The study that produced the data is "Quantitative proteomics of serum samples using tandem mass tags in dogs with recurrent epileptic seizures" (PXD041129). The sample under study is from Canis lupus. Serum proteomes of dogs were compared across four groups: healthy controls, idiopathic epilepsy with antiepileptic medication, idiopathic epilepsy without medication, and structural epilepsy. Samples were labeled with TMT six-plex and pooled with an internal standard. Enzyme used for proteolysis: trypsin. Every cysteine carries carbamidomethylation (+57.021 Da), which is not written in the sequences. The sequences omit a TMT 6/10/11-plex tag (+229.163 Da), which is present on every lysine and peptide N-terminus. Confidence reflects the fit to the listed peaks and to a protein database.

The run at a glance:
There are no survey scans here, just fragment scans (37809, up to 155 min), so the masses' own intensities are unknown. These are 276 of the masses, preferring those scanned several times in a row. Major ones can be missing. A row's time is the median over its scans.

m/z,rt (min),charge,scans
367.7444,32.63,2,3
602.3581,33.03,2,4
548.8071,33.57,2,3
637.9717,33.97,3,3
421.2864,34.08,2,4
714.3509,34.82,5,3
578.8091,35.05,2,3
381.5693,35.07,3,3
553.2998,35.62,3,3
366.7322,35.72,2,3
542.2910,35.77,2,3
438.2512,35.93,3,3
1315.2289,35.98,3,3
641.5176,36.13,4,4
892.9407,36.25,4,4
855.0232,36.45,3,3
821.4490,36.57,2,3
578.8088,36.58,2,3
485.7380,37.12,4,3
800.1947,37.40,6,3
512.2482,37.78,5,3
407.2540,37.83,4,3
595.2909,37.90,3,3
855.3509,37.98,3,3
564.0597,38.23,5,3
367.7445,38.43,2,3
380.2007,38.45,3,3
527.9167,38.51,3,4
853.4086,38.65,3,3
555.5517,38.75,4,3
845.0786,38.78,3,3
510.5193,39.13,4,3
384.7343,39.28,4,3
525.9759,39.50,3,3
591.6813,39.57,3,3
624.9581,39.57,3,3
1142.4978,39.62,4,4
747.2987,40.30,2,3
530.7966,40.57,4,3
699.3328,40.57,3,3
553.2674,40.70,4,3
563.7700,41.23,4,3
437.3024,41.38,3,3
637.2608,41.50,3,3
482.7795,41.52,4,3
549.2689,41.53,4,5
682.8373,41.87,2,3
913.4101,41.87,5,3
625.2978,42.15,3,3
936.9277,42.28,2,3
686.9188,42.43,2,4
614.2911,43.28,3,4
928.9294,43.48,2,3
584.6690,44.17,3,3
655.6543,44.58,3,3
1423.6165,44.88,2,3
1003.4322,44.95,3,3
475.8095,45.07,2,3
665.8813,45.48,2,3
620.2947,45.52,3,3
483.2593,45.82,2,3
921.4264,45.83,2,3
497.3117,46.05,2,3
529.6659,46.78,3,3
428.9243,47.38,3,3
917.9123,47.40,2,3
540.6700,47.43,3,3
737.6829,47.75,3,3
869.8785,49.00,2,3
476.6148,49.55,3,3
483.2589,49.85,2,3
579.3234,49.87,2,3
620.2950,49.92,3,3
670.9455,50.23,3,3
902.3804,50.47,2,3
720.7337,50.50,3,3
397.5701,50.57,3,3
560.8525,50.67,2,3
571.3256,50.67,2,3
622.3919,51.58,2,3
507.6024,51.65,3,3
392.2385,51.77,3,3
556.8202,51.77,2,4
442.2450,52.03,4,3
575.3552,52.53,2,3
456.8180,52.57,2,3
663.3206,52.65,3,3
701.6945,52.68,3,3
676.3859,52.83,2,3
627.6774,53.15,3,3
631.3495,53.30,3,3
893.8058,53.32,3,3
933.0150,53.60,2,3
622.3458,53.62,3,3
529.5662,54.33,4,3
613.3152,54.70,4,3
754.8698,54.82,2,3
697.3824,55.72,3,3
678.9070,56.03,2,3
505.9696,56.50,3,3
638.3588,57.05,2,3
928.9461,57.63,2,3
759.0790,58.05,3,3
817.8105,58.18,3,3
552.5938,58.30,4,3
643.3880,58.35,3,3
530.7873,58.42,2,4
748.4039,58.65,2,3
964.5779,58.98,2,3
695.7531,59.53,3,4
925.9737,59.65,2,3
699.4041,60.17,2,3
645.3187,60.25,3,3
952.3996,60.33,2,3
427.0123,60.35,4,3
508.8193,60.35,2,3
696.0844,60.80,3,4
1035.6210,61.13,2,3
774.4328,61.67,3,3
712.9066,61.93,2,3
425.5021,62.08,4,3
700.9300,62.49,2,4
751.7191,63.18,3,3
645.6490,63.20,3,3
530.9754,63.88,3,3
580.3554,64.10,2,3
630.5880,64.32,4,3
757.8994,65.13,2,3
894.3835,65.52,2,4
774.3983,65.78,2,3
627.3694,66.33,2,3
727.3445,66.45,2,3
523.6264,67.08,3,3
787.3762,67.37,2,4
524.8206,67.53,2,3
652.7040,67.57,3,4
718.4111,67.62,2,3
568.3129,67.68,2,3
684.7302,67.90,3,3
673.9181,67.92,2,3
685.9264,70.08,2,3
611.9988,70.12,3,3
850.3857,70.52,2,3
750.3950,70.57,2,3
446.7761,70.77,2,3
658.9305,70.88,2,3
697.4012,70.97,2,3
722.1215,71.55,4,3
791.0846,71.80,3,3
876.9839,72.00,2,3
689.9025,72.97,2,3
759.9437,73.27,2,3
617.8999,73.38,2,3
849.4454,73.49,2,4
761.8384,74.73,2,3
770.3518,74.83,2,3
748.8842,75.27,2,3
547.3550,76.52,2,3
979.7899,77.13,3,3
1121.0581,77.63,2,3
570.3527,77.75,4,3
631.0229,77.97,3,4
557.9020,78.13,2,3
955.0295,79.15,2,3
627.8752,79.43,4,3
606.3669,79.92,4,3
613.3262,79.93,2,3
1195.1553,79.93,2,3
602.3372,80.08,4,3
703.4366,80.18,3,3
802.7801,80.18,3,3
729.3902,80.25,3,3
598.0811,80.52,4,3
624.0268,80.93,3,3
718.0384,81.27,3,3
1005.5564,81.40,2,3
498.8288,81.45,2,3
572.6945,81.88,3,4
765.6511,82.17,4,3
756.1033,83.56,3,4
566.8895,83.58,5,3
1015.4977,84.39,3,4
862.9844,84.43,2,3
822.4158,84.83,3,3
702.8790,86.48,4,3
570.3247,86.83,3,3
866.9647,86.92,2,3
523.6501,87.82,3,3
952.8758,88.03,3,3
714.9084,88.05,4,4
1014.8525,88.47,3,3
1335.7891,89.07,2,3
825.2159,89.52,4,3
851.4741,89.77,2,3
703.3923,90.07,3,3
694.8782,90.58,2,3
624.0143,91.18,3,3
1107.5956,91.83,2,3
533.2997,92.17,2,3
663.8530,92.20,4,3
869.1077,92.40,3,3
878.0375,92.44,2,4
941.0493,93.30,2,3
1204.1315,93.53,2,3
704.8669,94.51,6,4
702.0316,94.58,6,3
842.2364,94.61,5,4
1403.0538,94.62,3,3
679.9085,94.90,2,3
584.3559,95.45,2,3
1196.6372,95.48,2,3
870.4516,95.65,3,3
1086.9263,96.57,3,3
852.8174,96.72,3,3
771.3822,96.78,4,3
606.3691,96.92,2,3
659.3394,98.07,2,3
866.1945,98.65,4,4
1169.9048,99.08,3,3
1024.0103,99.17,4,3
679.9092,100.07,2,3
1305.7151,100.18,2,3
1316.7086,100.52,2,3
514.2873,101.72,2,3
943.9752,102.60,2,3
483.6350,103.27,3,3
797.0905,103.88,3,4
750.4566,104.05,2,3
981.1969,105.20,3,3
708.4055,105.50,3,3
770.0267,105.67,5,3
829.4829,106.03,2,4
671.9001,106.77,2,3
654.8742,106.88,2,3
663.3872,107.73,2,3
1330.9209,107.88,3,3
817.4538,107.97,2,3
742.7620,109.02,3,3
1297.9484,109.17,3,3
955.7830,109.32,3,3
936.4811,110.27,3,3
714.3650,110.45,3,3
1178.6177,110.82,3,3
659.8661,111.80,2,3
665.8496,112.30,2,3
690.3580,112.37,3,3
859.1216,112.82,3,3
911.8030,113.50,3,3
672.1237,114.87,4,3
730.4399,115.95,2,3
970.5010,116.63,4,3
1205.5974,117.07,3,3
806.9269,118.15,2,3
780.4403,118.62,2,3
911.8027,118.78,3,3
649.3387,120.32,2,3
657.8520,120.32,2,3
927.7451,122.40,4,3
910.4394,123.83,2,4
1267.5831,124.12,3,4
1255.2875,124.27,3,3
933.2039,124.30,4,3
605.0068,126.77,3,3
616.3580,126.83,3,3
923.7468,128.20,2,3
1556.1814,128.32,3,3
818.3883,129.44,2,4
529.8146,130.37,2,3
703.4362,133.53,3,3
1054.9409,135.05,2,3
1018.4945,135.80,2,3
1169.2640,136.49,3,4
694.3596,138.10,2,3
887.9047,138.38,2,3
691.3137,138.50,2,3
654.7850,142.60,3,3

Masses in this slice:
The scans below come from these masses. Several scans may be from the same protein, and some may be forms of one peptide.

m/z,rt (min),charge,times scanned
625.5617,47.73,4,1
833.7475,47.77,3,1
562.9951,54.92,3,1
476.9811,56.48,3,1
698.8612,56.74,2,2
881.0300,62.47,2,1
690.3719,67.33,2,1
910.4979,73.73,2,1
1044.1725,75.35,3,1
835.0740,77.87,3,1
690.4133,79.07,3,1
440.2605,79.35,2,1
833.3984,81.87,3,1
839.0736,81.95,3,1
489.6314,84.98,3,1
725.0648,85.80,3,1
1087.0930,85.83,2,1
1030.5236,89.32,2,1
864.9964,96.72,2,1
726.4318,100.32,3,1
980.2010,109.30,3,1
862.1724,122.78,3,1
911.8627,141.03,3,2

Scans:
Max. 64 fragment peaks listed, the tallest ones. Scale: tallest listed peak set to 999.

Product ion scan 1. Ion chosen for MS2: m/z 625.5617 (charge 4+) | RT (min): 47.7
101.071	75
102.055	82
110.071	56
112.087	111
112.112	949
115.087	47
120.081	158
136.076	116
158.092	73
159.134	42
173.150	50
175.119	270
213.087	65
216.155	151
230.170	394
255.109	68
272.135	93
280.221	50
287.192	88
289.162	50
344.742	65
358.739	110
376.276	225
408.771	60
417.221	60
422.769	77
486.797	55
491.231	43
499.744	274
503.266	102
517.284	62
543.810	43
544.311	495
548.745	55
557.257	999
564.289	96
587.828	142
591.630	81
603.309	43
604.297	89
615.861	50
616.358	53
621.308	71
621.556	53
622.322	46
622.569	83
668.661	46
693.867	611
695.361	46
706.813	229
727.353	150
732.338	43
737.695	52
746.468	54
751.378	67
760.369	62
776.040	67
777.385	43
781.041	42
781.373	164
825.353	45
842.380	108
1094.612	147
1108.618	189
Match: KEQQDSPDDRDYFQNR (confident)
Peak labels:
101.071	75	imm Q
102.055	82	imm E
110.071	56	none
112.087	111	imm R-NH3
112.112	949	none
115.087	47	none
120.081	158	imm F
136.076	116	imm Y
158.092	73	y1-NH3
159.134	42	none
173.150	50	none
175.119	270	y1
213.087	65	int PD
216.155	151	none
230.170	394	tag ion
255.109	68	none
272.135	93	y2-NH3
280.221	50	none
287.192	88	none
289.162	50	y2
344.742	65	none
358.739	110	b2 2+
376.276	225	none
408.771	60	none
417.221	60	y3
422.769	77	b3 2+
486.797	55	b4 2+
491.231	43	y7-NH3 2+
499.744	274	y7 2+
503.266	102	none
517.284	62	none
543.810	43	none
544.311	495	b5 2+
548.745	55	y8-NH3 2+
557.257	999	y8 2+
564.289	96	y4
587.828	142	b6 2+
591.630	81	b11 3+
603.309	43	none
604.297	89	none
615.861	50	none
616.358	53	none
621.308	71	precursor-NH3 4+
621.556	53	precursor-NH3 4+ isotope
622.322	46	none
622.569	83	none
668.661	46	none
693.867	611	b8 2+
695.361	46	none
706.813	229	y11 2+
727.353	150	y5
732.338	43	none
737.695	52	b14 3+
746.468	54	none
751.378	67	b9 2+
760.369	62	none
776.040	67	none
777.385	43	none
781.041	42	none
781.373	164	none
825.353	45	y6-NH3
842.380	108	y6
1094.612	147	none
1108.618	189	none

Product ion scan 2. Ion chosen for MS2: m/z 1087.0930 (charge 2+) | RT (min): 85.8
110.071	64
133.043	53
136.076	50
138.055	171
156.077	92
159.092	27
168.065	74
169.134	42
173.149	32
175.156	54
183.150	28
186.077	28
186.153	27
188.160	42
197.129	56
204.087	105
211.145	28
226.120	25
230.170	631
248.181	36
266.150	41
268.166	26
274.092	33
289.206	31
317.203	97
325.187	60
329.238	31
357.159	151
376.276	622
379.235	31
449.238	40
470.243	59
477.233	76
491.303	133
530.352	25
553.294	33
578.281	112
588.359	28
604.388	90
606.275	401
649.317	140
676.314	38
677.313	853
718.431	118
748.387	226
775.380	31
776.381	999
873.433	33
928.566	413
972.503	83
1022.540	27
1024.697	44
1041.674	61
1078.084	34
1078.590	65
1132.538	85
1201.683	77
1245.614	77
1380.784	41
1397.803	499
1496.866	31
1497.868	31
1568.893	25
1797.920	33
Match: SCEAVPVCLPLNLDK (confident)
Peak labels:
110.071	64	none
133.043	53	imm C(cam)
136.076	50	none
138.055	171	none
156.077	92	none
159.092	27	none
168.065	74	none
169.134	42	int VP-CO
173.149	32	none
175.156	54	none
183.150	28	int LP-CO
186.077	28	none
186.153	27	none
188.160	42	none
197.129	56	int VP
204.087	105	none
211.145	28	int LP
226.120	25	none
230.170	631	tag ion
248.181	36	none
266.150	41	none
268.166	26	int AVP
274.092	33	none
289.206	31	a1
317.203	97	b1
325.187	60	int PLN
329.238	31	none
357.159	151	int PVC
376.276	622	y1
379.235	31	none
449.238	40	a2
470.243	59	int PVCL
477.233	76	b2
491.303	133	y2
530.352	25	none
553.294	33	none
578.281	112	a3
588.359	28	none
604.388	90	y3
606.275	401	b3
649.317	140	a4
676.314	38	none
677.313	853	b4
718.431	118	y4
748.387	226	a5
775.380	31	none
776.381	999	b5
873.433	33	b6
928.566	413	y6
972.503	83	b7
1022.540	27	none
1024.697	44	none
1041.674	61	none
1078.084	34	precursor-H2O 2+
1078.590	65	precursor-H2O 2+ isotope
1132.538	85	b8
1201.683	77	y8
1245.614	77	b9
1380.784	41	y10-NH3
1397.803	499	y10
1496.866	31	y11
1497.868	31	y11 isotope
1568.893	25	none
1797.920	33	b14

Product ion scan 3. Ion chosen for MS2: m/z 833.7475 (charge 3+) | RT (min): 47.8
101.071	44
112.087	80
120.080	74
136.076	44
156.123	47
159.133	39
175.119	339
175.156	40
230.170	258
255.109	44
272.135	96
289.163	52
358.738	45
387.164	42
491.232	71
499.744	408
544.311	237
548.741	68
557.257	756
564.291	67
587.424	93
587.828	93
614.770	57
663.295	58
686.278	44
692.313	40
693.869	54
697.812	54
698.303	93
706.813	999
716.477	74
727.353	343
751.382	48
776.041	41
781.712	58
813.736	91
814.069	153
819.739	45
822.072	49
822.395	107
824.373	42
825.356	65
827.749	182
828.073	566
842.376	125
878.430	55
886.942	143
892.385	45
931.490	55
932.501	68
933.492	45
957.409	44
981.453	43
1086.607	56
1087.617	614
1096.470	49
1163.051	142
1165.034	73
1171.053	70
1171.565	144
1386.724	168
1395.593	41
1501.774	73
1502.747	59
The same neutral mass as scan 1, in a different charge state and at about the same time. Shared peaks include scan 1's y1, y2, y4, y5, y6, y7 2+, y8 2+ and y11 2+.
Match: KEQQDSPDDRDYFQNR (confident)
Peak labels:
101.071	44	imm Q
112.087	80	imm R-NH3
120.080	74	imm F
136.076	44	imm Y
156.123	47	none
159.133	39	none
175.119	339	y1
175.156	40	none
230.170	258	tag ion
255.109	44	none
272.135	96	y2-NH3
289.163	52	y2
358.738	45	b2 2+
387.164	42	int DDR
491.232	71	y7-NH3 2+
499.744	408	y7 2+
544.311	237	b5 2+
548.741	68	y8-NH3 2+
557.257	756	y8 2+
564.291	67	y4
587.424	93	b1
587.828	93	b6 2+
614.770	57	y9 2+
663.295	58	y10 2+
686.278	44	none
692.313	40	none
693.869	54	b8 2+
697.812	54	y11-H2O 2+
698.303	93	y11-NH3 2+
706.813	999	y11 2+
716.477	74	b2
727.353	343	y5
751.382	48	b9 2+
776.041	41	none
781.712	58	none
813.736	91	none
814.069	153	none
819.739	45	none
822.072	49	none
822.395	107	none
824.373	42	y6-H2O
825.356	65	y6-NH3
827.749	182	precursor-H2O 3+
828.073	566	precursor-NH3 3+
842.376	125	y6
878.430	55	b11-NH3 2+
886.942	143	b11 2+
892.385	45	y14 2+
931.490	55	none
932.501	68	none
933.492	45	none
957.409	44	none
981.453	43	y7-NH3
1086.607	56	none
1087.617	614	b5
1096.470	49	y8-NH3
1163.051	142	b15 2+
1165.034	73	none
1171.053	70	none
1171.565	144	none
1386.724	168	b8
1395.593	41	y11-NH3
1501.774	73	none
1502.747	59	none

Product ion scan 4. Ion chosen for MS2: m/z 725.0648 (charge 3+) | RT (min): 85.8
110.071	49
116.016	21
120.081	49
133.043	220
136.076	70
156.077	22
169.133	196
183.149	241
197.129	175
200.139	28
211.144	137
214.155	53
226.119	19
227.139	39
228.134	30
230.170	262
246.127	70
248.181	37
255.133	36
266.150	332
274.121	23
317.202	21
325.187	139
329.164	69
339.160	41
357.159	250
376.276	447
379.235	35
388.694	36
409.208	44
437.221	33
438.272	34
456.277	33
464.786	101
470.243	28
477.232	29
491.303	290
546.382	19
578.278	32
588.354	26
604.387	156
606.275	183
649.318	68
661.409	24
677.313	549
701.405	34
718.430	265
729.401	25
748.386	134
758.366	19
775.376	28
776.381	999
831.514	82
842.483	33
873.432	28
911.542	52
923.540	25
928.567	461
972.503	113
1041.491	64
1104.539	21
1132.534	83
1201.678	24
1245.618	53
The same neutral mass as scan 2, at another charge and at about the same time. The peaks in common include that scan's b8, b9, y1, y2, y3, y4, y6 and y8.
Match: SCEAVPVCLPLNLDK (confident)
Peak labels:
110.071	49	none
116.016	21	none
120.081	49	none
133.043	220	imm C(cam)
136.076	70	none
156.077	22	none
169.133	196	int VP-CO
183.149	241	int LP-CO
197.129	175	int VP
200.139	28	int LN-CO
211.144	137	int LP
214.155	53	none
226.119	19	none
227.139	39	none
228.134	30	int LN
230.170	262	tag ion
246.127	70	int CL-CO
248.181	37	none
255.133	36	none
266.150	332	none
274.121	23	int CL
317.202	21	b1
325.187	139	int PLN
329.164	69	none
339.160	41	none
357.159	250	int PVC
376.276	447	y1
379.235	35	none
388.694	36	none
409.208	44	none
437.221	33	none
438.272	34	int LPLN
456.277	33	y6-NH3 2+
464.786	101	y6 2+
470.243	28	int PVCL
477.232	29	b2
491.303	290	y2
546.382	19	none
578.278	32	a3
588.354	26	none
604.387	156	y3
606.275	183	b3
649.318	68	a4
661.409	24	none
677.313	549	b4
701.405	34	y4-NH3
718.430	265	y4
729.401	25	none
748.386	134	a5
758.366	19	b5-H2O
775.376	28	none
776.381	999	b5
831.514	82	y5
842.483	33	none
873.432	28	b6
911.542	52	y6-NH3
923.540	25	none
928.567	461	y6
972.503	113	b7
1041.491	64	none
1104.539	21	a8
1132.534	83	b8
1201.678	24	y8
1245.618	53	b9

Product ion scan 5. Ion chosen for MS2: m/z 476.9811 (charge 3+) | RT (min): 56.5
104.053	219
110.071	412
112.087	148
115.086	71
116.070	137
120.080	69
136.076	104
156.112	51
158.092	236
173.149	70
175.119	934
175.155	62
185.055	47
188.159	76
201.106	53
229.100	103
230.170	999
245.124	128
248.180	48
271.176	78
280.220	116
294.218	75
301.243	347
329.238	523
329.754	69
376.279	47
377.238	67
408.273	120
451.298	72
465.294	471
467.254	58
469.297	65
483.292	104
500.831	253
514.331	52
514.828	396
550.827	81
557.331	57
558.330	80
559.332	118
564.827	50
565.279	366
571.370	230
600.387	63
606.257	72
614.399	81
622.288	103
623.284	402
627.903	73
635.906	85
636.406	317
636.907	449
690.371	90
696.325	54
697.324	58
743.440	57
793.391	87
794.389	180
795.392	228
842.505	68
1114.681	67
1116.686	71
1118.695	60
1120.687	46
Match: KVENVLIR (confident)
Peak labels:
104.053	219	none
110.071	412	none
112.087	148	imm R-NH3
115.086	71	none
116.070	137	none
120.080	69	none
136.076	104	none
156.112	51	none
158.092	236	y1-NH3
173.149	70	none
175.119	934	y1
175.155	62	none
185.055	47	none
188.159	76	none
201.106	53	none
229.100	103	none
230.170	999	tag ion
245.124	128	none
248.180	48	none
271.176	78	y2-NH3
280.220	116	none
294.218	75	b1 2+
301.243	347	none
329.238	523	none
329.754	69	none
376.279	47	none
377.238	67	none
408.273	120	b3 2+
451.298	72	none
465.294	471	b4 2+
467.254	58	none
469.297	65	none
483.292	104	none
500.831	253	none
514.331	52	none
514.828	396	b5 2+
550.827	81	none
557.331	57	none
558.330	80	none
559.332	118	none
564.827	50	none
565.279	366	none
571.370	230	b6 2+
600.387	63	none
606.257	72	none
614.399	81	y5
622.288	103	none
623.284	402	none
627.903	73	none
635.906	85	none
636.406	317	none
636.907	449	none
690.371	90	none
696.325	54	none
697.324	58	none
743.440	57	y6
793.391	87	none
794.389	180	none
795.392	228	none
842.505	68	y7
1114.681	67	none
1116.686	71	none
1118.695	60	none
1120.687	46	none

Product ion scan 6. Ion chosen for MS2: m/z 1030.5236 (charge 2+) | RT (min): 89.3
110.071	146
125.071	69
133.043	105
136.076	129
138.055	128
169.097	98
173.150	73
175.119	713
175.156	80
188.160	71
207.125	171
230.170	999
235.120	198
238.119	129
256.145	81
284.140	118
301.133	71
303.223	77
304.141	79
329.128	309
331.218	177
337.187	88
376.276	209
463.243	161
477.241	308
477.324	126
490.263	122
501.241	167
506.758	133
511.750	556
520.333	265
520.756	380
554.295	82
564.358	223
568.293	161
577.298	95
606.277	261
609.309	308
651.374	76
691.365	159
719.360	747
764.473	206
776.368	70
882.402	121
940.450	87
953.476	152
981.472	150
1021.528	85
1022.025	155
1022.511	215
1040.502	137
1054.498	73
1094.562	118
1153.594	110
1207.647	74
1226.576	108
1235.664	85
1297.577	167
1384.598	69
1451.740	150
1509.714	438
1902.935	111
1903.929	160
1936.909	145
Match: TYDSEGVILYAESLDR (confident)
Peak labels:
110.071	146	none
125.071	69	none
133.043	105	none
136.076	129	imm Y
138.055	128	none
169.097	98	none
173.150	73	none
175.119	713	y1
175.156	80	none
188.160	71	none
207.125	171	none
230.170	999	tag ion
235.120	198	none
238.119	129	none
256.145	81	none
284.140	118	none
301.133	71	none
303.223	77	a1
304.141	79	none
329.128	309	none
331.218	177	b1
337.187	88	none
376.276	209	none
463.243	161	none
477.241	308	none
477.324	126	none
490.263	122	y4
501.241	167	none
506.758	133	none
511.750	556	none
520.333	265	none
520.756	380	none
554.295	82	none
564.358	223	none
568.293	161	none
577.298	95	none
606.277	261	none
609.309	308	b3
651.374	76	none
691.365	159	none
719.360	747	none
764.473	206	none
776.368	70	none
882.402	121	b6
940.450	87	none
953.476	152	a7
981.472	150	b7
1021.528	85	precursor-H2O 2+
1022.025	155	precursor-H2O 2+ isotope
1022.511	215	none
1040.502	137	none
1054.498	73	none
1094.562	118	b8
1153.594	110	none
1207.647	74	b9
1226.576	108	none
1235.664	85	y11
1297.577	167	none
1384.598	69	none
1451.740	150	y13
1509.714	438	none
1902.935	111	none
1903.929	160	none
1936.909	145	none

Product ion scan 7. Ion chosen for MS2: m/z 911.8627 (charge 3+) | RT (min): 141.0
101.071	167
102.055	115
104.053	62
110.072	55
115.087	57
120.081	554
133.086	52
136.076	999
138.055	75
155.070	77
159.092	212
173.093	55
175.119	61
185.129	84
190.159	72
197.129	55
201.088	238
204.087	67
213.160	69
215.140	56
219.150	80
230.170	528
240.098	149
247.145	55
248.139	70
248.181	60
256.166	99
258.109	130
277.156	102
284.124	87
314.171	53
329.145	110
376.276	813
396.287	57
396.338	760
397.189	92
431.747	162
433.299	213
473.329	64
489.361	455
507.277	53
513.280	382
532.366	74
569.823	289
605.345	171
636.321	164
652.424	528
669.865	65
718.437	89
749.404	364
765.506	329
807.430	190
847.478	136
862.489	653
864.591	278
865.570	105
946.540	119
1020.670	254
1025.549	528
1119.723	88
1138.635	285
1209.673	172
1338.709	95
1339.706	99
Match: NYELLYLAEQFVGVVLYLK isolated at M+1 (confident)
Peak labels:
101.071	167	imm Q
102.055	115	imm E
104.053	62	none
110.072	55	none
115.087	57	none
120.081	554	imm F
133.086	52	none
136.076	999	imm Y
138.055	75	none
155.070	77	none
159.092	212	none
173.093	55	int AE-CO
175.119	61	none
185.129	84	int LA
190.159	72	none
197.129	55	none
201.088	238	int AE
204.087	67	none
213.160	69	int VL
215.140	56	none
219.150	80	int FV-CO
230.170	528	tag ion
240.098	149	int EQ-H2O
247.145	55	int FV
248.139	70	none
248.181	60	none
256.166	99	int VGV
258.109	130	int EQ
277.156	102	int LY
284.124	87	none
314.171	53	int LAE
329.145	110	int AEQ
376.276	813	y1
396.287	57	none
396.338	760	none
397.189	92	none
431.747	162	none
433.299	213	none
473.329	64	none
489.361	455	y2
507.277	53	b2
513.280	382	none
532.366	74	none
569.823	289	none
605.345	171	none
636.321	164	b3
652.424	528	y3
669.865	65	none
718.437	89	none
749.404	364	b4
765.506	329	y4
807.430	190	none
847.478	136	none
862.489	653	b5
864.591	278	none
865.570	105	none
946.540	119	none
1020.670	254	y7
1025.549	528	b6
1119.723	88	none
1138.635	285	b7
1209.673	172	b8
1338.709	95	b9
1339.706	99	b9 isotope

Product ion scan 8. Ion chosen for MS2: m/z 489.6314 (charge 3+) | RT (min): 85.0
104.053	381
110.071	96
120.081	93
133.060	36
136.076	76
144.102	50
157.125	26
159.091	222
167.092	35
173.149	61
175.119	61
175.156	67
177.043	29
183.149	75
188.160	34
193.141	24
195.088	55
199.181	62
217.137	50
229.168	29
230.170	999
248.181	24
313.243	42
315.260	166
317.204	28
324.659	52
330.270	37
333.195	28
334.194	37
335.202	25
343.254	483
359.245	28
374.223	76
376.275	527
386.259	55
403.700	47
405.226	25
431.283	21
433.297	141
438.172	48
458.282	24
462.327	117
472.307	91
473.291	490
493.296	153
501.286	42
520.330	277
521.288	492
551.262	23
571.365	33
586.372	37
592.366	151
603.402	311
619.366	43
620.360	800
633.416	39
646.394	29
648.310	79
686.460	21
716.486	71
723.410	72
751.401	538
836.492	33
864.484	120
Match: SGFVMLLNK (confident)
Peak labels:
104.053	381	imm M
110.071	96	none
120.081	93	imm F
133.060	36	none
136.076	76	none
144.102	50	none
157.125	26	none
159.091	222	none
167.092	35	none
173.149	61	none
175.119	61	none
175.156	67	none
177.043	29	none
183.149	75	none
188.160	34	none
193.141	24	none
195.088	55	none
199.181	62	none
217.137	50	none
229.168	29	none
230.170	999	tag ion
248.181	24	none
313.243	42	none
315.260	166	none
317.204	28	b1
324.659	52	none
330.270	37	none
333.195	28	none
334.194	37	none
335.202	25	none
343.254	483	none
359.245	28	y1-NH3
374.223	76	b2
376.275	527	y1
386.259	55	none
403.700	47	none
405.226	25	none
431.283	21	none
433.297	141	none
438.172	48	none
458.282	24	none
462.327	117	none
472.307	91	y2-H2O
473.291	490	y2-NH3
493.296	153	a3
501.286	42	none
520.330	277	none
521.288	492	b3
551.262	23	none
571.365	33	none
586.372	37	y3-NH3
592.366	151	a4
603.402	311	y3
619.366	43	none
620.360	800	b4
633.416	39	none
646.394	29	none
648.310	79	none
686.460	21	none
716.486	71	y4
723.410	72	a5
751.401	538	b5
836.492	33	a6
864.484	120	b6

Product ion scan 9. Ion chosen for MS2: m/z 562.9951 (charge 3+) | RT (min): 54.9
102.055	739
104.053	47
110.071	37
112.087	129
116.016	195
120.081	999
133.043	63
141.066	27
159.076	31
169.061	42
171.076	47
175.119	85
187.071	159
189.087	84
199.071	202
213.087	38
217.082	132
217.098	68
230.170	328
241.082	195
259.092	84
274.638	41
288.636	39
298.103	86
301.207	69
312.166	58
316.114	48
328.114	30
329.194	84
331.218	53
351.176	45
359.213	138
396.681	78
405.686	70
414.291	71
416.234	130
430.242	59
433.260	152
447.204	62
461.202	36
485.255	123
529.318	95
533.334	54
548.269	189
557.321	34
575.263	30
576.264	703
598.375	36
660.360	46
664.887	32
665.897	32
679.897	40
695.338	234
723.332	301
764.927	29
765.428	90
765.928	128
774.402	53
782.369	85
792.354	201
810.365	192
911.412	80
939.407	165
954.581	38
Match: EAVMNINKPGR (probable)
Peak labels:
102.055	739	imm E
104.053	47	imm M
110.071	37	none
112.087	129	imm R-NH3
116.016	195	none
120.081	999	none
133.043	63	none
141.066	27	none
159.076	31	none
169.061	42	none
171.076	47	none
175.119	85	y1
187.071	159	none
189.087	84	none
199.071	202	none
213.087	38	none
217.082	132	none
217.098	68	none
230.170	328	tag ion
241.082	195	none
259.092	84	none
274.638	41	none
288.636	39	none
298.103	86	none
301.207	69	none
312.166	58	y3-NH3
316.114	48	none
328.114	30	none
329.194	84	y3
331.218	53	a1
351.176	45	none
359.213	138	b1
396.681	78	none
405.686	70	none
414.291	71	none
416.234	130	none
430.242	59	none
433.260	152	none
447.204	62	none
461.202	36	none
485.255	123	none
529.318	95	b3
533.334	54	none
548.269	189	none
557.321	34	precursor-NH3 3+
575.263	30	none
576.264	703	none
598.375	36	none
660.360	46	b4
664.887	32	y10 2+
665.897	32	none
679.897	40	b8 2+
695.338	234	none
723.332	301	none
764.927	29	none
765.428	90	none
765.928	128	none
774.402	53	b5
782.369	85	none
792.354	201	none
810.365	192	none
911.412	80	none
939.407	165	none
954.581	38	none

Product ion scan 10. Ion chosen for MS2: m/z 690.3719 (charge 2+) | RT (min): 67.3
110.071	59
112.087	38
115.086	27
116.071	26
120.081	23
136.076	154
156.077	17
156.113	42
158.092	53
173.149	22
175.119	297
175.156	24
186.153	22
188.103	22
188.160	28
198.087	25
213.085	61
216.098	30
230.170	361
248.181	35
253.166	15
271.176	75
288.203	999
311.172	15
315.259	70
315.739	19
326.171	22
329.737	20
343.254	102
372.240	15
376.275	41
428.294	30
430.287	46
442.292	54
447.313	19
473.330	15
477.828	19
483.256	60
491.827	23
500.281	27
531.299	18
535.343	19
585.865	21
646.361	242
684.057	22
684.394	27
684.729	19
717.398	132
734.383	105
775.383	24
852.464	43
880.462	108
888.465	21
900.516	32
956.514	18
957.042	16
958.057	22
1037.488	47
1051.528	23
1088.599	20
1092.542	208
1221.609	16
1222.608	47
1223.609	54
Match: LSTDAYPDLR (confident)
Peak labels:
110.071	59	none
112.087	38	imm R-NH3
115.086	27	none
116.071	26	none
120.081	23	none
136.076	154	imm Y
156.077	17	none
156.113	42	none
158.092	53	y1-NH3
173.149	22	none
175.119	297	y1
175.156	24	none
186.153	22	none
188.103	22	none
188.160	28	none
198.087	25	none
213.085	61	int PD
216.098	30	none
230.170	361	tag ion
248.181	35	none
253.166	15	none
271.176	75	y2-NH3
288.203	999	y2
311.172	15	none
315.259	70	a1
315.739	19	none
326.171	22	int PDL
329.737	20	none
343.254	102	b1
372.240	15	none
376.275	41	none
428.294	30	none
430.287	46	b2
442.292	54	none
447.313	19	none
473.330	15	none
477.828	19	none
483.256	60	y4-NH3
491.827	23	none
500.281	27	y4
531.299	18	none
535.343	19	none
585.865	21	none
646.361	242	b4
684.057	22	none
684.394	27	none
684.729	19	none
717.398	132	b5
734.383	105	y6
775.383	24	none
852.464	43	a6
880.462	108	b6
888.465	21	none
900.516	32	none
956.514	18	none
957.042	16	none
958.057	22	none
1037.488	47	y9
1051.528	23	none
1088.599	20	none
1092.542	208	b8
1221.609	16	none
1222.608	47	none
1223.609	54	none

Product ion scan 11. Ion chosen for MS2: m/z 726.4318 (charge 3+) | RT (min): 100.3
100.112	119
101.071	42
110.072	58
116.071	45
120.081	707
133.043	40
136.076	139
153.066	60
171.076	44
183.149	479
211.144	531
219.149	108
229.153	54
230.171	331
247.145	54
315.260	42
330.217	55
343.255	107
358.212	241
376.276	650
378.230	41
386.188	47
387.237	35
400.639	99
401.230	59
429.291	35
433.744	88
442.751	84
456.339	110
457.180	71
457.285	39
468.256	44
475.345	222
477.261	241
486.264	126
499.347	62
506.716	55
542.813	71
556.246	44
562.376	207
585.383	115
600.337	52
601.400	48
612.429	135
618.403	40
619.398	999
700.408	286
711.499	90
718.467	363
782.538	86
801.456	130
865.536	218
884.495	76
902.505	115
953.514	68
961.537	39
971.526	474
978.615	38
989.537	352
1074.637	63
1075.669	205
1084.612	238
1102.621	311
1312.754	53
Match: ILEDTTSLPLFVGSVK (confident)
Peak labels:
100.112	119	none
101.071	42	none
110.072	58	none
116.071	45	none
120.081	707	imm F
133.043	40	none
136.076	139	none
153.066	60	none
171.076	44	none
183.149	479	int LP-CO
211.144	531	int LP
219.149	108	int FV-CO
229.153	54	none
230.171	331	tag ion
247.145	54	int FV
315.260	42	a1
330.217	55	none
343.255	107	b1
358.212	241	int PLF
376.276	650	y1
378.230	41	none
386.188	47	none
387.237	35	none
400.639	99	none
401.230	59	none
429.291	35	none
433.744	88	none
442.751	84	none
456.339	110	b2
457.180	71	none
457.285	39	int PLFV
468.256	44	none
475.345	222	y2
477.261	241	none
486.264	126	none
499.347	62	none
506.716	55	none
542.813	71	none
556.246	44	none
562.376	207	y3
585.383	115	b3
600.337	52	none
601.400	48	none
612.429	135	none
618.403	40	none
619.398	999	y4
700.408	286	b4
711.499	90	none
718.467	363	y5
782.538	86	none
801.456	130	b5
865.536	218	y6
884.495	76	b6-H2O
902.505	115	b6
953.514	68	none
961.537	39	a7
971.526	474	b7-H2O
978.615	38	y7
989.537	352	b7
1074.637	63	none
1075.669	205	y8
1084.612	238	b8-H2O
1102.621	311	b8
1312.754	53	b10

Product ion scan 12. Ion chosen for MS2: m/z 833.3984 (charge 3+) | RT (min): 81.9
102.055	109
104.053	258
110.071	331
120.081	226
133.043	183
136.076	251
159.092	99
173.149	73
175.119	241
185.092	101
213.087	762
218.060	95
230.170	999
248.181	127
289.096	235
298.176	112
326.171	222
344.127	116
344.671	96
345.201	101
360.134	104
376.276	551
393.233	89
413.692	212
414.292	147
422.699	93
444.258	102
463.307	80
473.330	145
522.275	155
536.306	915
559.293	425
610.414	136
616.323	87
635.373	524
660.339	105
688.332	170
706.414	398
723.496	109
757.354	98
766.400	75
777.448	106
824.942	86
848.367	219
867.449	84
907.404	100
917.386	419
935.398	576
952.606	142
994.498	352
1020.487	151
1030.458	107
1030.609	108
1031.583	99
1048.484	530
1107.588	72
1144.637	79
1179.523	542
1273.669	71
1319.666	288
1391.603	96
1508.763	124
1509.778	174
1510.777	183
Match: DVDECSIMPDICGAAVCK (confident)
Peak labels:
102.055	109	imm E
104.053	258	imm M
110.071	331	none
120.081	226	none
133.043	183	imm C(cam)
136.076	251	none
159.092	99	none
173.149	73	none
175.119	241	none
185.092	101	int PD-CO
213.087	762	int PD
218.060	95	int CG
230.170	999	tag ion
248.181	127	none
289.096	235	int CGA
298.176	112	none
326.171	222	int PDI
344.127	116	int MPD
344.671	96	none
345.201	101	b1
360.134	104	int CGAA
376.276	551	y1
393.233	89	none
413.692	212	none
414.292	147	none
422.699	93	none
444.258	102	none
463.307	80	none
473.330	145	none
522.275	155	none
536.306	915	y2
559.293	425	b3
610.414	136	none
616.323	87	none
635.373	524	y3
660.339	105	y10 2+
688.332	170	b4
706.414	398	y4
723.496	109	none
757.354	98	none
766.400	75	none
777.448	106	y5
824.942	86	none
848.367	219	b5
867.449	84	none
907.404	100	a6
917.386	419	b6-H2O
935.398	576	b6
952.606	142	none
994.498	352	y7
1020.487	151	a7
1030.458	107	none
1030.609	108	none
1031.583	99	none
1048.484	530	b7
1107.588	72	y8
1144.637	79	none
1179.523	542	b8
1273.669	71	none
1319.666	288	y10
1391.603	96	b10
1508.763	124	none
1509.778	174	none
1510.777	183	none

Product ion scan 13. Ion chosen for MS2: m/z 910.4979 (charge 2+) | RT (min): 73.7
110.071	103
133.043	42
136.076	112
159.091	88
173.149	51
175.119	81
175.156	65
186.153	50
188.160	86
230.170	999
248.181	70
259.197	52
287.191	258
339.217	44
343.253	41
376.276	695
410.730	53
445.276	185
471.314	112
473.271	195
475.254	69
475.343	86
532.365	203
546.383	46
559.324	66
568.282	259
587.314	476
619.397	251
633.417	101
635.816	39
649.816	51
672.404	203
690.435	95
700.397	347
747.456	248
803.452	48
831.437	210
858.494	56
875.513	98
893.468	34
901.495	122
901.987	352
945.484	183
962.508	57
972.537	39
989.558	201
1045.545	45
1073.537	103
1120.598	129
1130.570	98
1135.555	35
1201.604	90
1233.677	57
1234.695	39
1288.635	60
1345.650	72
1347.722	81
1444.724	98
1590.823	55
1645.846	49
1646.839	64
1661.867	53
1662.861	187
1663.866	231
Match: GWNLMNQGASGVK (confident)
Peak labels:
110.071	103	none
133.043	42	none
136.076	112	none
159.091	88	imm W
173.149	51	none
175.119	81	none
175.156	65	none
186.153	50	none
188.160	86	none
230.170	999	tag ion
248.181	70	none
259.197	52	a1
287.191	258	b1
339.217	44	none
343.253	41	none
376.276	695	y1
410.730	53	none
445.276	185	a2
471.314	112	none
473.271	195	b2
475.254	69	none
475.343	86	y2
532.365	203	y3
546.383	46	none
559.324	66	a3
568.282	259	none
587.314	476	b3
619.397	251	y4
633.417	101	none
635.816	39	none
649.816	51	none
672.404	203	a4
690.435	95	y5
700.397	347	b4
747.456	248	y6
803.452	48	none
831.437	210	b5
858.494	56	y7-NH3
875.513	98	y7
893.468	34	none
901.495	122	precursor-H2O 2+
901.987	352	precursor-NH3 2+
945.484	183	b6
962.508	57	none
972.537	39	y8-NH3
989.558	201	y8
1045.545	45	a7
1073.537	103	b7
1120.598	129	y9
1130.570	98	b8
1135.555	35	none
1201.604	90	b9
1233.677	57	y10
1234.695	39	none
1288.635	60	b10
1345.650	72	b11
1347.722	81	y11
1444.724	98	b12
1590.823	55	none
1645.846	49	none
1646.839	64	none
1661.867	53	none
1662.861	187	none
1663.866	231	none

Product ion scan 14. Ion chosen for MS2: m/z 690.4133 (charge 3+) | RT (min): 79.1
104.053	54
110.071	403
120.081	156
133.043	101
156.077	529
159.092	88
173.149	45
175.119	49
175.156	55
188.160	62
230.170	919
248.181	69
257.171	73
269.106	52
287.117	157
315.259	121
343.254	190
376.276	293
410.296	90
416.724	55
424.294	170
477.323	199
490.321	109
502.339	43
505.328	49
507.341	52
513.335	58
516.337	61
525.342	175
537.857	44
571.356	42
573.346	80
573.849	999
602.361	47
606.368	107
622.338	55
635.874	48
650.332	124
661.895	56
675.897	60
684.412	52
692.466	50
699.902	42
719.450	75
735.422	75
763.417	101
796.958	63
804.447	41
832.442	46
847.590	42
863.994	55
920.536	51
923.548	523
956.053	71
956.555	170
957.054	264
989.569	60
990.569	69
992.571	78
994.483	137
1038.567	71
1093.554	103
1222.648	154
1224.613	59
Match: LFKPSN(deam)GFLETK (confident)
Peak labels:
104.053	54	none
110.071	403	none
120.081	156	imm F
133.043	101	none
156.077	529	none
159.092	88	none
173.149	45	none
175.119	49	none
175.156	55	none
188.160	62	none
230.170	919	tag ion
248.181	69	none
257.171	73	none
269.106	52	none
287.117	157	none
315.259	121	a1
343.254	190	b1
376.276	293	y1
410.296	90	none
416.724	55	none
424.294	170	b3 2+
477.323	199	y2
490.321	109	b2
502.339	43	none
505.328	49	none
507.341	52	none
513.335	58	none
516.337	61	b5 2+
525.342	175	none
537.857	44	none
571.356	42	none
573.346	80	none
573.849	999	b6 2+
602.361	47	b7 2+
606.368	107	y3
622.338	55	none
635.874	48	none
650.332	124	none
661.895	56	none
675.897	60	b8 2+
684.412	52	precursor-H2O 3+
692.466	50	none
699.902	42	none
719.450	75	y4
735.422	75	none
763.417	101	none
796.958	63	b10 2+
804.447	41	none
832.442	46	none
847.590	42	none
863.994	55	y11 2+
920.536	51	none
923.548	523	y6
956.053	71	none
956.555	170	none
957.054	264	none
989.569	60	none
990.569	69	none
992.571	78	none
994.483	137	none
1038.567	71	y7
1093.554	103	none
1222.648	154	y9
1224.613	59	none

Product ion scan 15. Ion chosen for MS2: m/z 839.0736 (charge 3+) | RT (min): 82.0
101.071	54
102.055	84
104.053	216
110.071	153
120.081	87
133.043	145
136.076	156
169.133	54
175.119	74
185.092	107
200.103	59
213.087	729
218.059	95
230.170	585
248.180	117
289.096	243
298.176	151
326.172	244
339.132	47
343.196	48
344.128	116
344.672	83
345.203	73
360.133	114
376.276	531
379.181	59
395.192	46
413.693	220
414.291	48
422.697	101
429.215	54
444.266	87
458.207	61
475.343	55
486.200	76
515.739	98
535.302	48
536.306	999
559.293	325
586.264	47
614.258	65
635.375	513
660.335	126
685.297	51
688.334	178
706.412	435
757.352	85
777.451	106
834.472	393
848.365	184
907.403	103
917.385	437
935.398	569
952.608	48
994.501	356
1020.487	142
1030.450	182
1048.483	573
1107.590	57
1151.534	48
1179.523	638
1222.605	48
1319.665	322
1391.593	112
Match: DVDECSIM(ox)PDICGAAVCK isolated at M+1 (probable)
Peak labels:
101.071	54	none
102.055	84	imm E
104.053	216	imm M
110.071	153	none
120.081	87	none
133.043	145	imm C(cam)
136.076	156	none
169.133	54	none
175.119	74	none
185.092	107	int PD-CO
200.103	59	int GAA
213.087	729	int PD
218.059	95	int CG
230.170	585	tag ion
248.180	117	none
289.096	243	int CGA
298.176	151	none
326.172	244	int PDI
339.132	47	none
343.196	48	none
344.128	116	none
344.672	83	none
345.203	73	none
360.133	114	int CGAA
376.276	531	y1
379.181	59	none
395.192	46	none
413.693	220	none
414.291	48	none
422.697	101	none
429.215	54	none
444.266	87	b2
458.207	61	none
475.343	55	none
486.200	76	int PDIC
515.739	98	none
535.302	48	none
536.306	999	y2
559.293	325	b3
586.264	47	none
614.258	65	int PDICGA
635.375	513	y3
660.335	126	y10 2+
685.297	51	none
688.334	178	b4
706.412	435	y4
757.352	85	none
777.451	106	y5
834.472	393	y6
848.365	184	b5
907.403	103	a6
917.385	437	b6-H2O
935.398	569	b6
952.608	48	none
994.501	356	y7
1020.487	142	a7
1030.450	182	none
1048.483	573	b7
1107.590	57	y8
1151.534	48	none
1179.523	638	none
1222.605	48	y9
1319.665	322	y10
1391.593	112	none

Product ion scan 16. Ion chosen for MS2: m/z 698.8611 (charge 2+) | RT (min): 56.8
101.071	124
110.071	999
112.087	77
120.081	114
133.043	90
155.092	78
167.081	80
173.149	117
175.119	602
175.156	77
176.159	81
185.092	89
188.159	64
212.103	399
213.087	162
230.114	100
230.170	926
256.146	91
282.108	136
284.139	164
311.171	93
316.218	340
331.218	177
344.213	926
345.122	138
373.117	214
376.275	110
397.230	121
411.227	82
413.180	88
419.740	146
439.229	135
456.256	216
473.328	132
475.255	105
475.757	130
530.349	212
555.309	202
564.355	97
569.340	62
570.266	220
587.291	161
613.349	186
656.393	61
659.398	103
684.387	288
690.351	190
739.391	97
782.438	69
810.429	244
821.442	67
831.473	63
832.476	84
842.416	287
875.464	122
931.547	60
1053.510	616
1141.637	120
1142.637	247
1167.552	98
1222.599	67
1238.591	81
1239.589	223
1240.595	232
Match: NPNPSAPWER (confident)
Peak labels:
101.071	124	none
110.071	999	none
112.087	77	imm R-NH3
120.081	114	none
133.043	90	none
155.092	78	none
167.081	80	none
173.149	117	none
175.119	602	y1
175.156	77	none
176.159	81	none
185.092	89	none
188.159	64	none
212.103	399	none
213.087	162	none
230.114	100	none
230.170	926	tag ion
256.146	91	none
282.108	136	none
284.139	164	none
311.171	93	none
316.218	340	a1
331.218	177	none
344.213	926	b1
345.122	138	none
373.117	214	none
376.275	110	none
397.230	121	none
411.227	82	none
413.180	88	int PWE
419.740	146	none
439.229	135	none
456.256	216	none
473.328	132	none
475.255	105	none
475.757	130	none
530.349	212	none
555.309	202	b3
564.355	97	none
569.340	62	none
570.266	220	y4-NH3
587.291	161	y4
613.349	186	none
656.393	61	none
659.398	103	none
684.387	288	none
690.351	190	precursor-NH3 2+
739.391	97	b5
782.438	69	a6
810.429	244	b6
821.442	67	none
831.473	63	none
832.476	84	none
842.416	287	y7
875.464	122	none
931.547	60	none
1053.510	616	y9
1141.637	120	none
1142.637	247	none
1167.552	98	none
1222.599	67	b9
1238.591	81	none
1239.589	223	none
1240.595	232	none
Probably co-isolated: TPGQAHQPNVYVLPPSR (3+), giving 456.26 (y4) | 569.34 (y5) | 613.35 (b4) | 684.39 (b5) | 821.44 (b6) | 831.47 (y7) | 1141.64 (y10)

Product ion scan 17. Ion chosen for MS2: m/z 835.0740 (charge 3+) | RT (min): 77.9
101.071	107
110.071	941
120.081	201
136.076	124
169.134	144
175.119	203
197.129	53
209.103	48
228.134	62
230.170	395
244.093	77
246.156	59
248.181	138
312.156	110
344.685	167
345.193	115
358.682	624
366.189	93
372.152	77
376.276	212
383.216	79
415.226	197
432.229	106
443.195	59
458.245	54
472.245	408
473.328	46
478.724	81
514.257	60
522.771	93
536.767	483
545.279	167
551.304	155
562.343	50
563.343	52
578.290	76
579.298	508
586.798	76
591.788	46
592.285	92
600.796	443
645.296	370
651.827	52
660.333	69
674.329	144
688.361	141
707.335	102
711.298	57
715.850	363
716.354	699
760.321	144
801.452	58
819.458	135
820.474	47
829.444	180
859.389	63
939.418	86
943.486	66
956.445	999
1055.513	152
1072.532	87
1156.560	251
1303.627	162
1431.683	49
Match: DSFHLNEQFTVPVDMMHAR (confident)
Peak labels:
101.071	107	imm Q
110.071	941	imm H
120.081	201	imm F
136.076	124	none
169.134	144	int VP-CO
175.119	203	y1
197.129	53	int VP
209.103	48	int HA
228.134	62	int LN
230.170	395	tag ion
244.093	77	int NE
246.156	59	y2
248.181	138	none
312.156	110	int PVD
344.685	167	none
345.193	115	b1
358.682	624	b4 2+
366.189	93	y3-NH3
372.152	77	y6-NH3 2+
376.276	212	none
383.216	79	y3
415.226	197	b5 2+
432.229	106	b2
443.195	59	int PVDM
458.245	54	none
472.245	408	b6 2+
473.328	46	none
478.724	81	y8 2+
514.257	60	y4
522.771	93	none
536.767	483	b7 2+
545.279	167	none
551.304	155	a3
562.343	50	none
563.343	52	none
578.290	76	none
579.298	508	b3
586.798	76	none
591.788	46	b8-H2O 2+
592.285	92	b8-NH3 2+
600.796	443	b8 2+
645.296	370	y5
651.827	52	none
660.333	69	none
674.329	144	b9 2+
688.361	141	a4
707.335	102	y12-H2O 2+
711.298	57	int PVDMMH
715.850	363	b10-H2O 2+
716.354	699	b4
760.321	144	y6
801.452	58	a5
819.458	135	none
820.474	47	none
829.444	180	b5
859.389	63	y7
939.418	86	y8-NH3
943.486	66	b6
956.445	999	y8
1055.513	152	y9
1072.532	87	b7
1156.560	251	y10
1303.627	162	y11
1431.683	49	y12

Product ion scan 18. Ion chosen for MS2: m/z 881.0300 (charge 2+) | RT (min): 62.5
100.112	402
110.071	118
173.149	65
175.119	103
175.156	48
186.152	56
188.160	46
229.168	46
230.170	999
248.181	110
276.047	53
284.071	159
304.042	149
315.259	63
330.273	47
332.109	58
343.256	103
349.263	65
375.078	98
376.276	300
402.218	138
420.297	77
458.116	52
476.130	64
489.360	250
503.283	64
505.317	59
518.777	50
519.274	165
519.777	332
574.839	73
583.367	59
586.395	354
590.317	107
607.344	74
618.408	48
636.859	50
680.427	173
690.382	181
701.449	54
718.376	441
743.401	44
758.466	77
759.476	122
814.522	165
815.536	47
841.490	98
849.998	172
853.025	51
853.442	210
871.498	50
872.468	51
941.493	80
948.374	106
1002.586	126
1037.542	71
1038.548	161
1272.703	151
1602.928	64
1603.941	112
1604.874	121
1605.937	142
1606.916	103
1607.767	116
Match: GDKPFGPDLK (confident)
Peak labels:
100.112	402	none
110.071	118	none
173.149	65	none
175.119	103	none
175.156	48	none
186.152	56	none
188.160	46	none
229.168	46	none
230.170	999	tag ion
248.181	110	none
276.047	53	none
284.071	159	none
304.042	149	none
315.259	63	none
330.273	47	none
332.109	58	none
343.256	103	none
349.263	65	none
375.078	98	none
376.276	300	y1
402.218	138	b2
420.297	77	none
458.116	52	none
476.130	64	none
489.360	250	y2
503.283	64	none
505.317	59	none
518.777	50	none
519.274	165	none
519.777	332	none
574.839	73	none
583.367	59	none
586.395	354	none
590.317	107	none
607.344	74	none
618.408	48	none
636.859	50	b8 2+
680.427	173	y8 2+
690.382	181	none
701.449	54	y4
718.376	441	none
743.401	44	none
758.466	77	y5
759.476	122	b3
814.522	165	none
815.536	47	none
841.490	98	none
849.998	172	none
853.025	51	none
853.442	210	none
871.498	50	none
872.468	51	none
941.493	80	none
948.374	106	none
1002.586	126	y7
1037.542	71	none
1038.548	161	none
1272.703	151	b8
1602.928	64	none
1603.941	112	none
1604.874	121	none
1605.937	142	none
1606.916	103	none
1607.767	116	none

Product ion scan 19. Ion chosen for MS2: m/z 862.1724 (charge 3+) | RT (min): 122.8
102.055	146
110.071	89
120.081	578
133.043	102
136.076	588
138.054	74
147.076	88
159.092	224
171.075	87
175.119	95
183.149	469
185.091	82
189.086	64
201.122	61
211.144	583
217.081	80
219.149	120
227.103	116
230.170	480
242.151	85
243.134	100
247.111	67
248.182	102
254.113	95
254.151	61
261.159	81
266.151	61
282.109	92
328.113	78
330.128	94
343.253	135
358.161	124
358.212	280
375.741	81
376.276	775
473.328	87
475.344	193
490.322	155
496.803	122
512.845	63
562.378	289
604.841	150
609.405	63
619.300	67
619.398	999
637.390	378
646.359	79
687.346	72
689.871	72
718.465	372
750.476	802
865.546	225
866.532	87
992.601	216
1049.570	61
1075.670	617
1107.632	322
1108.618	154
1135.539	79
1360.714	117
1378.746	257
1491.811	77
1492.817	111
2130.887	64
Against scan 11, the neutral mass is about 407.22 Da heavier. Shared peaks include scan 11's b1, y1, y2, y3, y4, y5 and y8. Shifted by that mass: scan 11's b3 to 992.60 (b6 here), b4 to 1107.63 (b7 here).
Match: LFFILEDTTSLPLFVGSVK (confident)
Peak labels:
102.055	146	imm E
110.071	89	none
120.081	578	imm F
133.043	102	none
136.076	588	none
138.054	74	none
147.076	88	none
159.092	224	none
171.075	87	int TS-H2O
175.119	95	none
183.149	469	int LP-CO
185.091	82	none
189.086	64	int TS
201.122	61	int SL
211.144	583	int LP
217.081	80	int DT
219.149	120	none
227.103	116	none
230.170	480	tag ion
242.151	85	none
243.134	100	int LE
247.111	67	none
248.182	102	none
254.113	95	none
254.151	61	none
261.159	81	int FI
266.151	61	none
282.109	92	none
328.113	78	none
330.128	94	none
343.253	135	b1
358.161	124	int LED
358.212	280	int PLF
375.741	81	none
376.276	775	y1
473.328	87	none
475.344	193	y2
490.322	155	b2
496.803	122	none
512.845	63	none
562.378	289	y3
604.841	150	none
609.405	63	none
619.300	67	none
619.398	999	y4
637.390	378	b3
646.359	79	none
687.346	72	none
689.871	72	none
718.465	372	y5
750.476	802	b4
865.546	225	none
866.532	87	none
992.601	216	b6
1049.570	61	none
1075.670	617	y8
1107.632	322	b7
1108.618	154	none
1135.539	79	none
1360.714	117	none
1378.746	257	b10-H2O
1491.811	77	none
1492.817	111	none
2130.887	64	none

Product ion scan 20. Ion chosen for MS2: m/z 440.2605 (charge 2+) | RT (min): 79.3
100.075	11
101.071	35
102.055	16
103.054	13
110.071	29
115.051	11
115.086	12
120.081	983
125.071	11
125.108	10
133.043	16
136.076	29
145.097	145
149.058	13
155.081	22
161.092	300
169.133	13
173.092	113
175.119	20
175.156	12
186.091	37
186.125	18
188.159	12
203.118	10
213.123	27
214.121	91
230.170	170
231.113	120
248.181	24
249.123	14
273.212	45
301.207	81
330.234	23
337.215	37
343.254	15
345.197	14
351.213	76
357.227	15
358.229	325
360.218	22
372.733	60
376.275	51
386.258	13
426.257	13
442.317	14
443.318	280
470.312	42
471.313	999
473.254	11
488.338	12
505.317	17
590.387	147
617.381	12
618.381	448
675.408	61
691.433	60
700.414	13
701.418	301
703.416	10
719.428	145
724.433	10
Match: AGLFTAA (probable)
Peak labels:
100.075	11	none
101.071	35	none
102.055	16	none
103.054	13	none
110.071	29	none
115.051	11	none
115.086	12	none
120.081	983	imm F
125.071	11	none
125.108	10	none
133.043	16	none
136.076	29	none
145.097	145	int TA-CO
149.058	13	none
155.081	22	int TA-H2O
161.092	300	y2
169.133	13	none
173.092	113	int TA
175.119	20	none
175.156	12	none
186.091	37	none
186.125	18	none
188.159	12	none
203.118	10	none
213.123	27	none
214.121	91	none
230.170	170	tag ion
231.113	120	int FT-H2O
248.181	24	none
249.123	14	int FT
273.212	45	a1
301.207	81	b1
330.234	23	a2
337.215	37	none
343.254	15	none
345.197	14	none
351.213	76	none
357.227	15	none
358.229	325	b2
360.218	22	none
372.733	60	none
376.275	51	none
386.258	13	none
426.257	13	none
442.317	14	none
443.318	280	a3
470.312	42	none
471.313	999	b3
473.254	11	none
488.338	12	none
505.317	17	none
590.387	147	a4
617.381	12	none
618.381	448	b4
675.408	61	none
691.433	60	a5
700.414	13	none
701.418	301	b5-H2O
703.416	10	none
719.428	145	b5
724.433	10	none

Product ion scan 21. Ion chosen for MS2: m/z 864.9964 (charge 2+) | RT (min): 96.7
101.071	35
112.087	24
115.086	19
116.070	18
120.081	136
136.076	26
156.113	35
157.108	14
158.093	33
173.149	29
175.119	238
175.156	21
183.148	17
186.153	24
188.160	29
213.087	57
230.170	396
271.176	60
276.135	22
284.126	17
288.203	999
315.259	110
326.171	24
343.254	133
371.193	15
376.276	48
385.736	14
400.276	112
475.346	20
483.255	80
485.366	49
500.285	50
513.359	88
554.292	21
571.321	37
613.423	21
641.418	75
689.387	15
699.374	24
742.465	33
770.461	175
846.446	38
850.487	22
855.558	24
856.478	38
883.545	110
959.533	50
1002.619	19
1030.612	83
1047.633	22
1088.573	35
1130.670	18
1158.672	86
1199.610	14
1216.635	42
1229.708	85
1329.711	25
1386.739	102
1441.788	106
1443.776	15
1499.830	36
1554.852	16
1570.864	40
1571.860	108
Match: LGLQELFQAPDLR (confident)
Peak labels:
101.071	35	imm Q
112.087	24	imm R-NH3
115.086	19	none
116.070	18	none
120.081	136	imm F
136.076	26	none
156.113	35	none
157.108	14	y1-H2O
158.093	33	y1-NH3
173.149	29	none
175.119	238	y1
175.156	21	none
183.148	17	none
186.153	24	none
188.160	29	none
213.087	57	int PD
230.170	396	tag ion
271.176	60	y2-NH3
276.135	22	int FQ
284.126	17	int APD
288.203	999	y2
315.259	110	a1
326.171	24	int PDL
343.254	133	b1
371.193	15	int LQE
376.276	48	none
385.736	14	none
400.276	112	b2
475.346	20	none
483.255	80	y4-NH3
485.366	49	a3
500.285	50	y4
513.359	88	b3
554.292	21	y5-NH3
571.321	37	y5
613.423	21	a4
641.418	75	b4
689.387	15	none
699.374	24	y6
742.465	33	a5
770.461	175	b5
846.446	38	y7
850.487	22	none
855.558	24	none
856.478	38	precursor-NH3 2+
883.545	110	b6
959.533	50	y8
1002.619	19	a7
1030.612	83	b7
1047.633	22	none
1088.573	35	y9
1130.670	18	a8
1158.672	86	b8
1199.610	14	y10-NH3
1216.635	42	y10
1229.708	85	b9
1329.711	25	y11
1386.739	102	y12
1441.788	106	b11
1443.776	15	none
1499.830	36	none
1554.852	16	none
1570.864	40	none
1571.860	108	none

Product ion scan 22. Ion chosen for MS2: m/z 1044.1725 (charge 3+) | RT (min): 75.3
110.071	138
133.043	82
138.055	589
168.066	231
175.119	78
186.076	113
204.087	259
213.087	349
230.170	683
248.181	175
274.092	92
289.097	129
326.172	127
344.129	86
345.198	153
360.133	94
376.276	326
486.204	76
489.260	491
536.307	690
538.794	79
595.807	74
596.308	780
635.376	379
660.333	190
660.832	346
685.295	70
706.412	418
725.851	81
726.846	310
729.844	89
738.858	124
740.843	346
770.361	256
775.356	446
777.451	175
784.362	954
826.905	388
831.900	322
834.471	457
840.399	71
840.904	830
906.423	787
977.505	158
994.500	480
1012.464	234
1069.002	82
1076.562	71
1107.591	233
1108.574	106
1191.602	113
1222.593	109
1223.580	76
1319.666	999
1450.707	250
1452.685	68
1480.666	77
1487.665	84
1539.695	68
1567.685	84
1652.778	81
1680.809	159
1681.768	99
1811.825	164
Compared with scan 12, this peptide measures about 632.32 Da heavier. Shared peaks include scan 12's y2, y3, y4, y5, y7, y8, y10 and y10 2+. Shifted by that mass: scan 12's b3 to 1191.60 (b6 here), b7 to 1680.81 (b10 here), b8 to 1811.83 (b11 here).
Match: DCKDVDECSIMPDICGAAVCK (confident)
Peak labels:
110.071	138	none
133.043	82	imm C(cam)
138.055	589	none
168.066	231	none
175.119	78	none
186.076	113	none
204.087	259	none
213.087	349	int PD
230.170	683	tag ion
248.181	175	none
274.092	92	none
289.097	129	int CGA
326.172	127	int PDI
344.129	86	int MPD
345.198	153	b1
360.133	94	int CGAA
376.276	326	y1
486.204	76	int PDIC
489.260	491	b4 2+
536.307	690	y2
538.794	79	b5 2+
595.807	74	none
596.308	780	b6 2+
635.376	379	y3
660.333	190	y10 2+
660.832	346	b7 2+
685.295	70	none
706.412	418	y4
725.851	81	y11 2+
726.846	310	none
729.844	89	none
738.858	124	none
740.843	346	b8 2+
770.361	256	none
775.356	446	b9-H2O 2+
777.451	175	y5
784.362	954	b9 2+
826.905	388	none
831.900	322	b10-H2O 2+
834.471	457	y6
840.399	71	none
840.904	830	b10 2+
906.423	787	b11 2+
977.505	158	b4
994.500	480	y7
1012.464	234	b13 2+
1069.002	82	b14 2+
1076.562	71	none
1107.591	233	y8
1108.574	106	none
1191.602	113	b6
1222.593	109	none
1223.580	76	none
1319.666	999	y10
1450.707	250	y11
1452.685	68	none
1480.666	77	none
1487.665	84	none
1539.695	68	none
1567.685	84	none
1652.778	81	none
1680.809	159	b10
1681.768	99	none
1811.825	164	b11

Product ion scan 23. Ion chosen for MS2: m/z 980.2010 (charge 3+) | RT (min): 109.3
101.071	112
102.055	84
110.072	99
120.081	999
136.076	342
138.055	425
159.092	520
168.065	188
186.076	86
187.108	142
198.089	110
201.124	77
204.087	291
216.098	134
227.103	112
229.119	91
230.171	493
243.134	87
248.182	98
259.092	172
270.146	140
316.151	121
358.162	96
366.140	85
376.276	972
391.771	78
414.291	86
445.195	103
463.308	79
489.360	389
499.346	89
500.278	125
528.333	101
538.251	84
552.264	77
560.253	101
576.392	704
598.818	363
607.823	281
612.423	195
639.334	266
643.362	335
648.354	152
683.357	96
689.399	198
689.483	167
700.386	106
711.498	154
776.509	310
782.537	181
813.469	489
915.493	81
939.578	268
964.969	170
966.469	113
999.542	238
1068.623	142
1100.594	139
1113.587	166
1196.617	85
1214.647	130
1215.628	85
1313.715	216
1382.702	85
Match: AINN(deam)GLWNTVSVEELEYSISIK (confident)
Peak labels:
101.071	112	none
102.055	84	imm E
110.072	99	none
120.081	999	none
136.076	342	imm Y
138.055	425	none
159.092	520	imm W
168.065	188	none
186.076	86	none
187.108	142	int VS
198.089	110	int NT-H2O
201.124	77	int TV
204.087	291	none
216.098	134	int NT
227.103	112	none
229.119	91	int VE
230.171	493	tag ion
243.134	87	int EL
248.182	98	none
259.092	172	int EE
270.146	140	none
316.151	121	int SVE
358.162	96	int VEE
366.140	85	none
376.276	972	y1
391.771	78	none
414.291	86	b2
445.195	103	int SVEE
463.308	79	none
489.360	389	y2
499.346	89	none
500.278	125	none
528.333	101	b3
538.251	84	none
552.264	77	none
560.253	101	none
576.392	704	y3
598.818	363	none
607.823	281	none
612.423	195	none
639.334	266	none
643.362	335	b4
648.354	152	none
683.357	96	b5-NH3
689.399	198	none
689.483	167	y4
700.386	106	b5
711.498	154	none
776.509	310	y5
782.537	181	none
813.469	489	b6
915.493	81	none
939.578	268	y6
964.969	170	none
966.469	113	none
999.542	238	b7
1068.623	142	y7
1100.594	139	none
1113.587	166	b8
1196.617	85	b9-H2O
1214.647	130	b9
1215.628	85	none
1313.715	216	b10
1382.702	85	none

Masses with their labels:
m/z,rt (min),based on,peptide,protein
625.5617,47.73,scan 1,KEQQDSPDDRDYFQNR,SERPINF2
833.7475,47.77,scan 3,KEQQDSPDDRDYFQNR,SERPINF2
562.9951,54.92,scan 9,EAVMNINKPGR,Vitamin K-dependent protein S (A0A8C0NJL7)
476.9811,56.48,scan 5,KVENVLIR,Vitamin K-dependent protein S (A0A8C0NJL7)
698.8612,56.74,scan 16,NPNPSAPWER,SERPINF2
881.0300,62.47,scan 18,GDKPFGPDLK,SERPINF2
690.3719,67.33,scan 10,LSTDAYPDLR,Vitamin K-dependent protein S (A0A8C0NJL7)
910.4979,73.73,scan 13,GWNLMNQGASGVK,Vitamin K-dependent protein S (A0A8C0NJL7)
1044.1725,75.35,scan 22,DCKDVDECSIMPDICGAAVCK,Vitamin K-dependent protein S (A0A8C0NJL7)
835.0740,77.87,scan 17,DSFHLNEQFTVPVDMMHAR,SERPINF2
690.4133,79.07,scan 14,LFKPSN(deam)GFLETK,Vitamin K-dependent protein S (A0A8C0NJL7)
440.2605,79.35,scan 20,AGLFTAA,Vitamin K-dependent protein S (A0A8C0NJL7)
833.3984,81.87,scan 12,DVDECSIMPDICGAAVCK,Vitamin K-dependent protein S (A0A8C0NJL7)
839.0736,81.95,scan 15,DVDECSIM(ox)PDICGAAVCK isolated at M+1,Vitamin K-dependent protein S (A0A8C0NJL7)
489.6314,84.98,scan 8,SGFVMLLNK,Vitamin K-dependent protein S (A0A8C0NJL7)
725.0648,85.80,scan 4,SCEAVPVCLPLNLDK,Vitamin K-dependent protein S (A0A8C0NJL7)
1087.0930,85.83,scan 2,SCEAVPVCLPLNLDK,Vitamin K-dependent protein S (A0A8C0NJL7)
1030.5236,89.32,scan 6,TYDSEGVILYAESLDR,Vitamin K-dependent protein S (A0A8C0NJL7)
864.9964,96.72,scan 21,LGLQELFQAPDLR,SERPINF2
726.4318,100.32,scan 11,ILEDTTSLPLFVGSVK,SERPINF2
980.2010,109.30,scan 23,AINN(deam)GLWNTVSVEELEYSISIK,Vitamin K-dependent protein S (A0A8C0NJL7)
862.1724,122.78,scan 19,LFFILEDTTSLPLFVGSVK,SERPINF2
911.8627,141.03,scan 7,NYELLYLAEQFVGVVLYLK isolated at M+1,Vitamin K-dependent protein S (A0A8C0NJL7)

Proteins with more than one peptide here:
- Scans 1, 3, 11, 16, 17, 18, 19 and 21: 7 peptides of Serpin family F member 2 (SERPINF2, A0A8I3P3Z6). These scans cover residues 317-335, 418-430, 480-524 and 530-539 of its 555 residues.
- Scans 2, 4, 5, 6, 7, 8, 9, 10, 12, 13, 14, 15, 20, 22 and 23: 13 peptides of Vitamin K-dependent protein S (A0A8C0NJL7). These scans cover residues 94-100, 102-111, 195-203, 205-225, 288-321, 338-353, 384-405, 409-431, 440-447 and 459-471 of its 684 residues.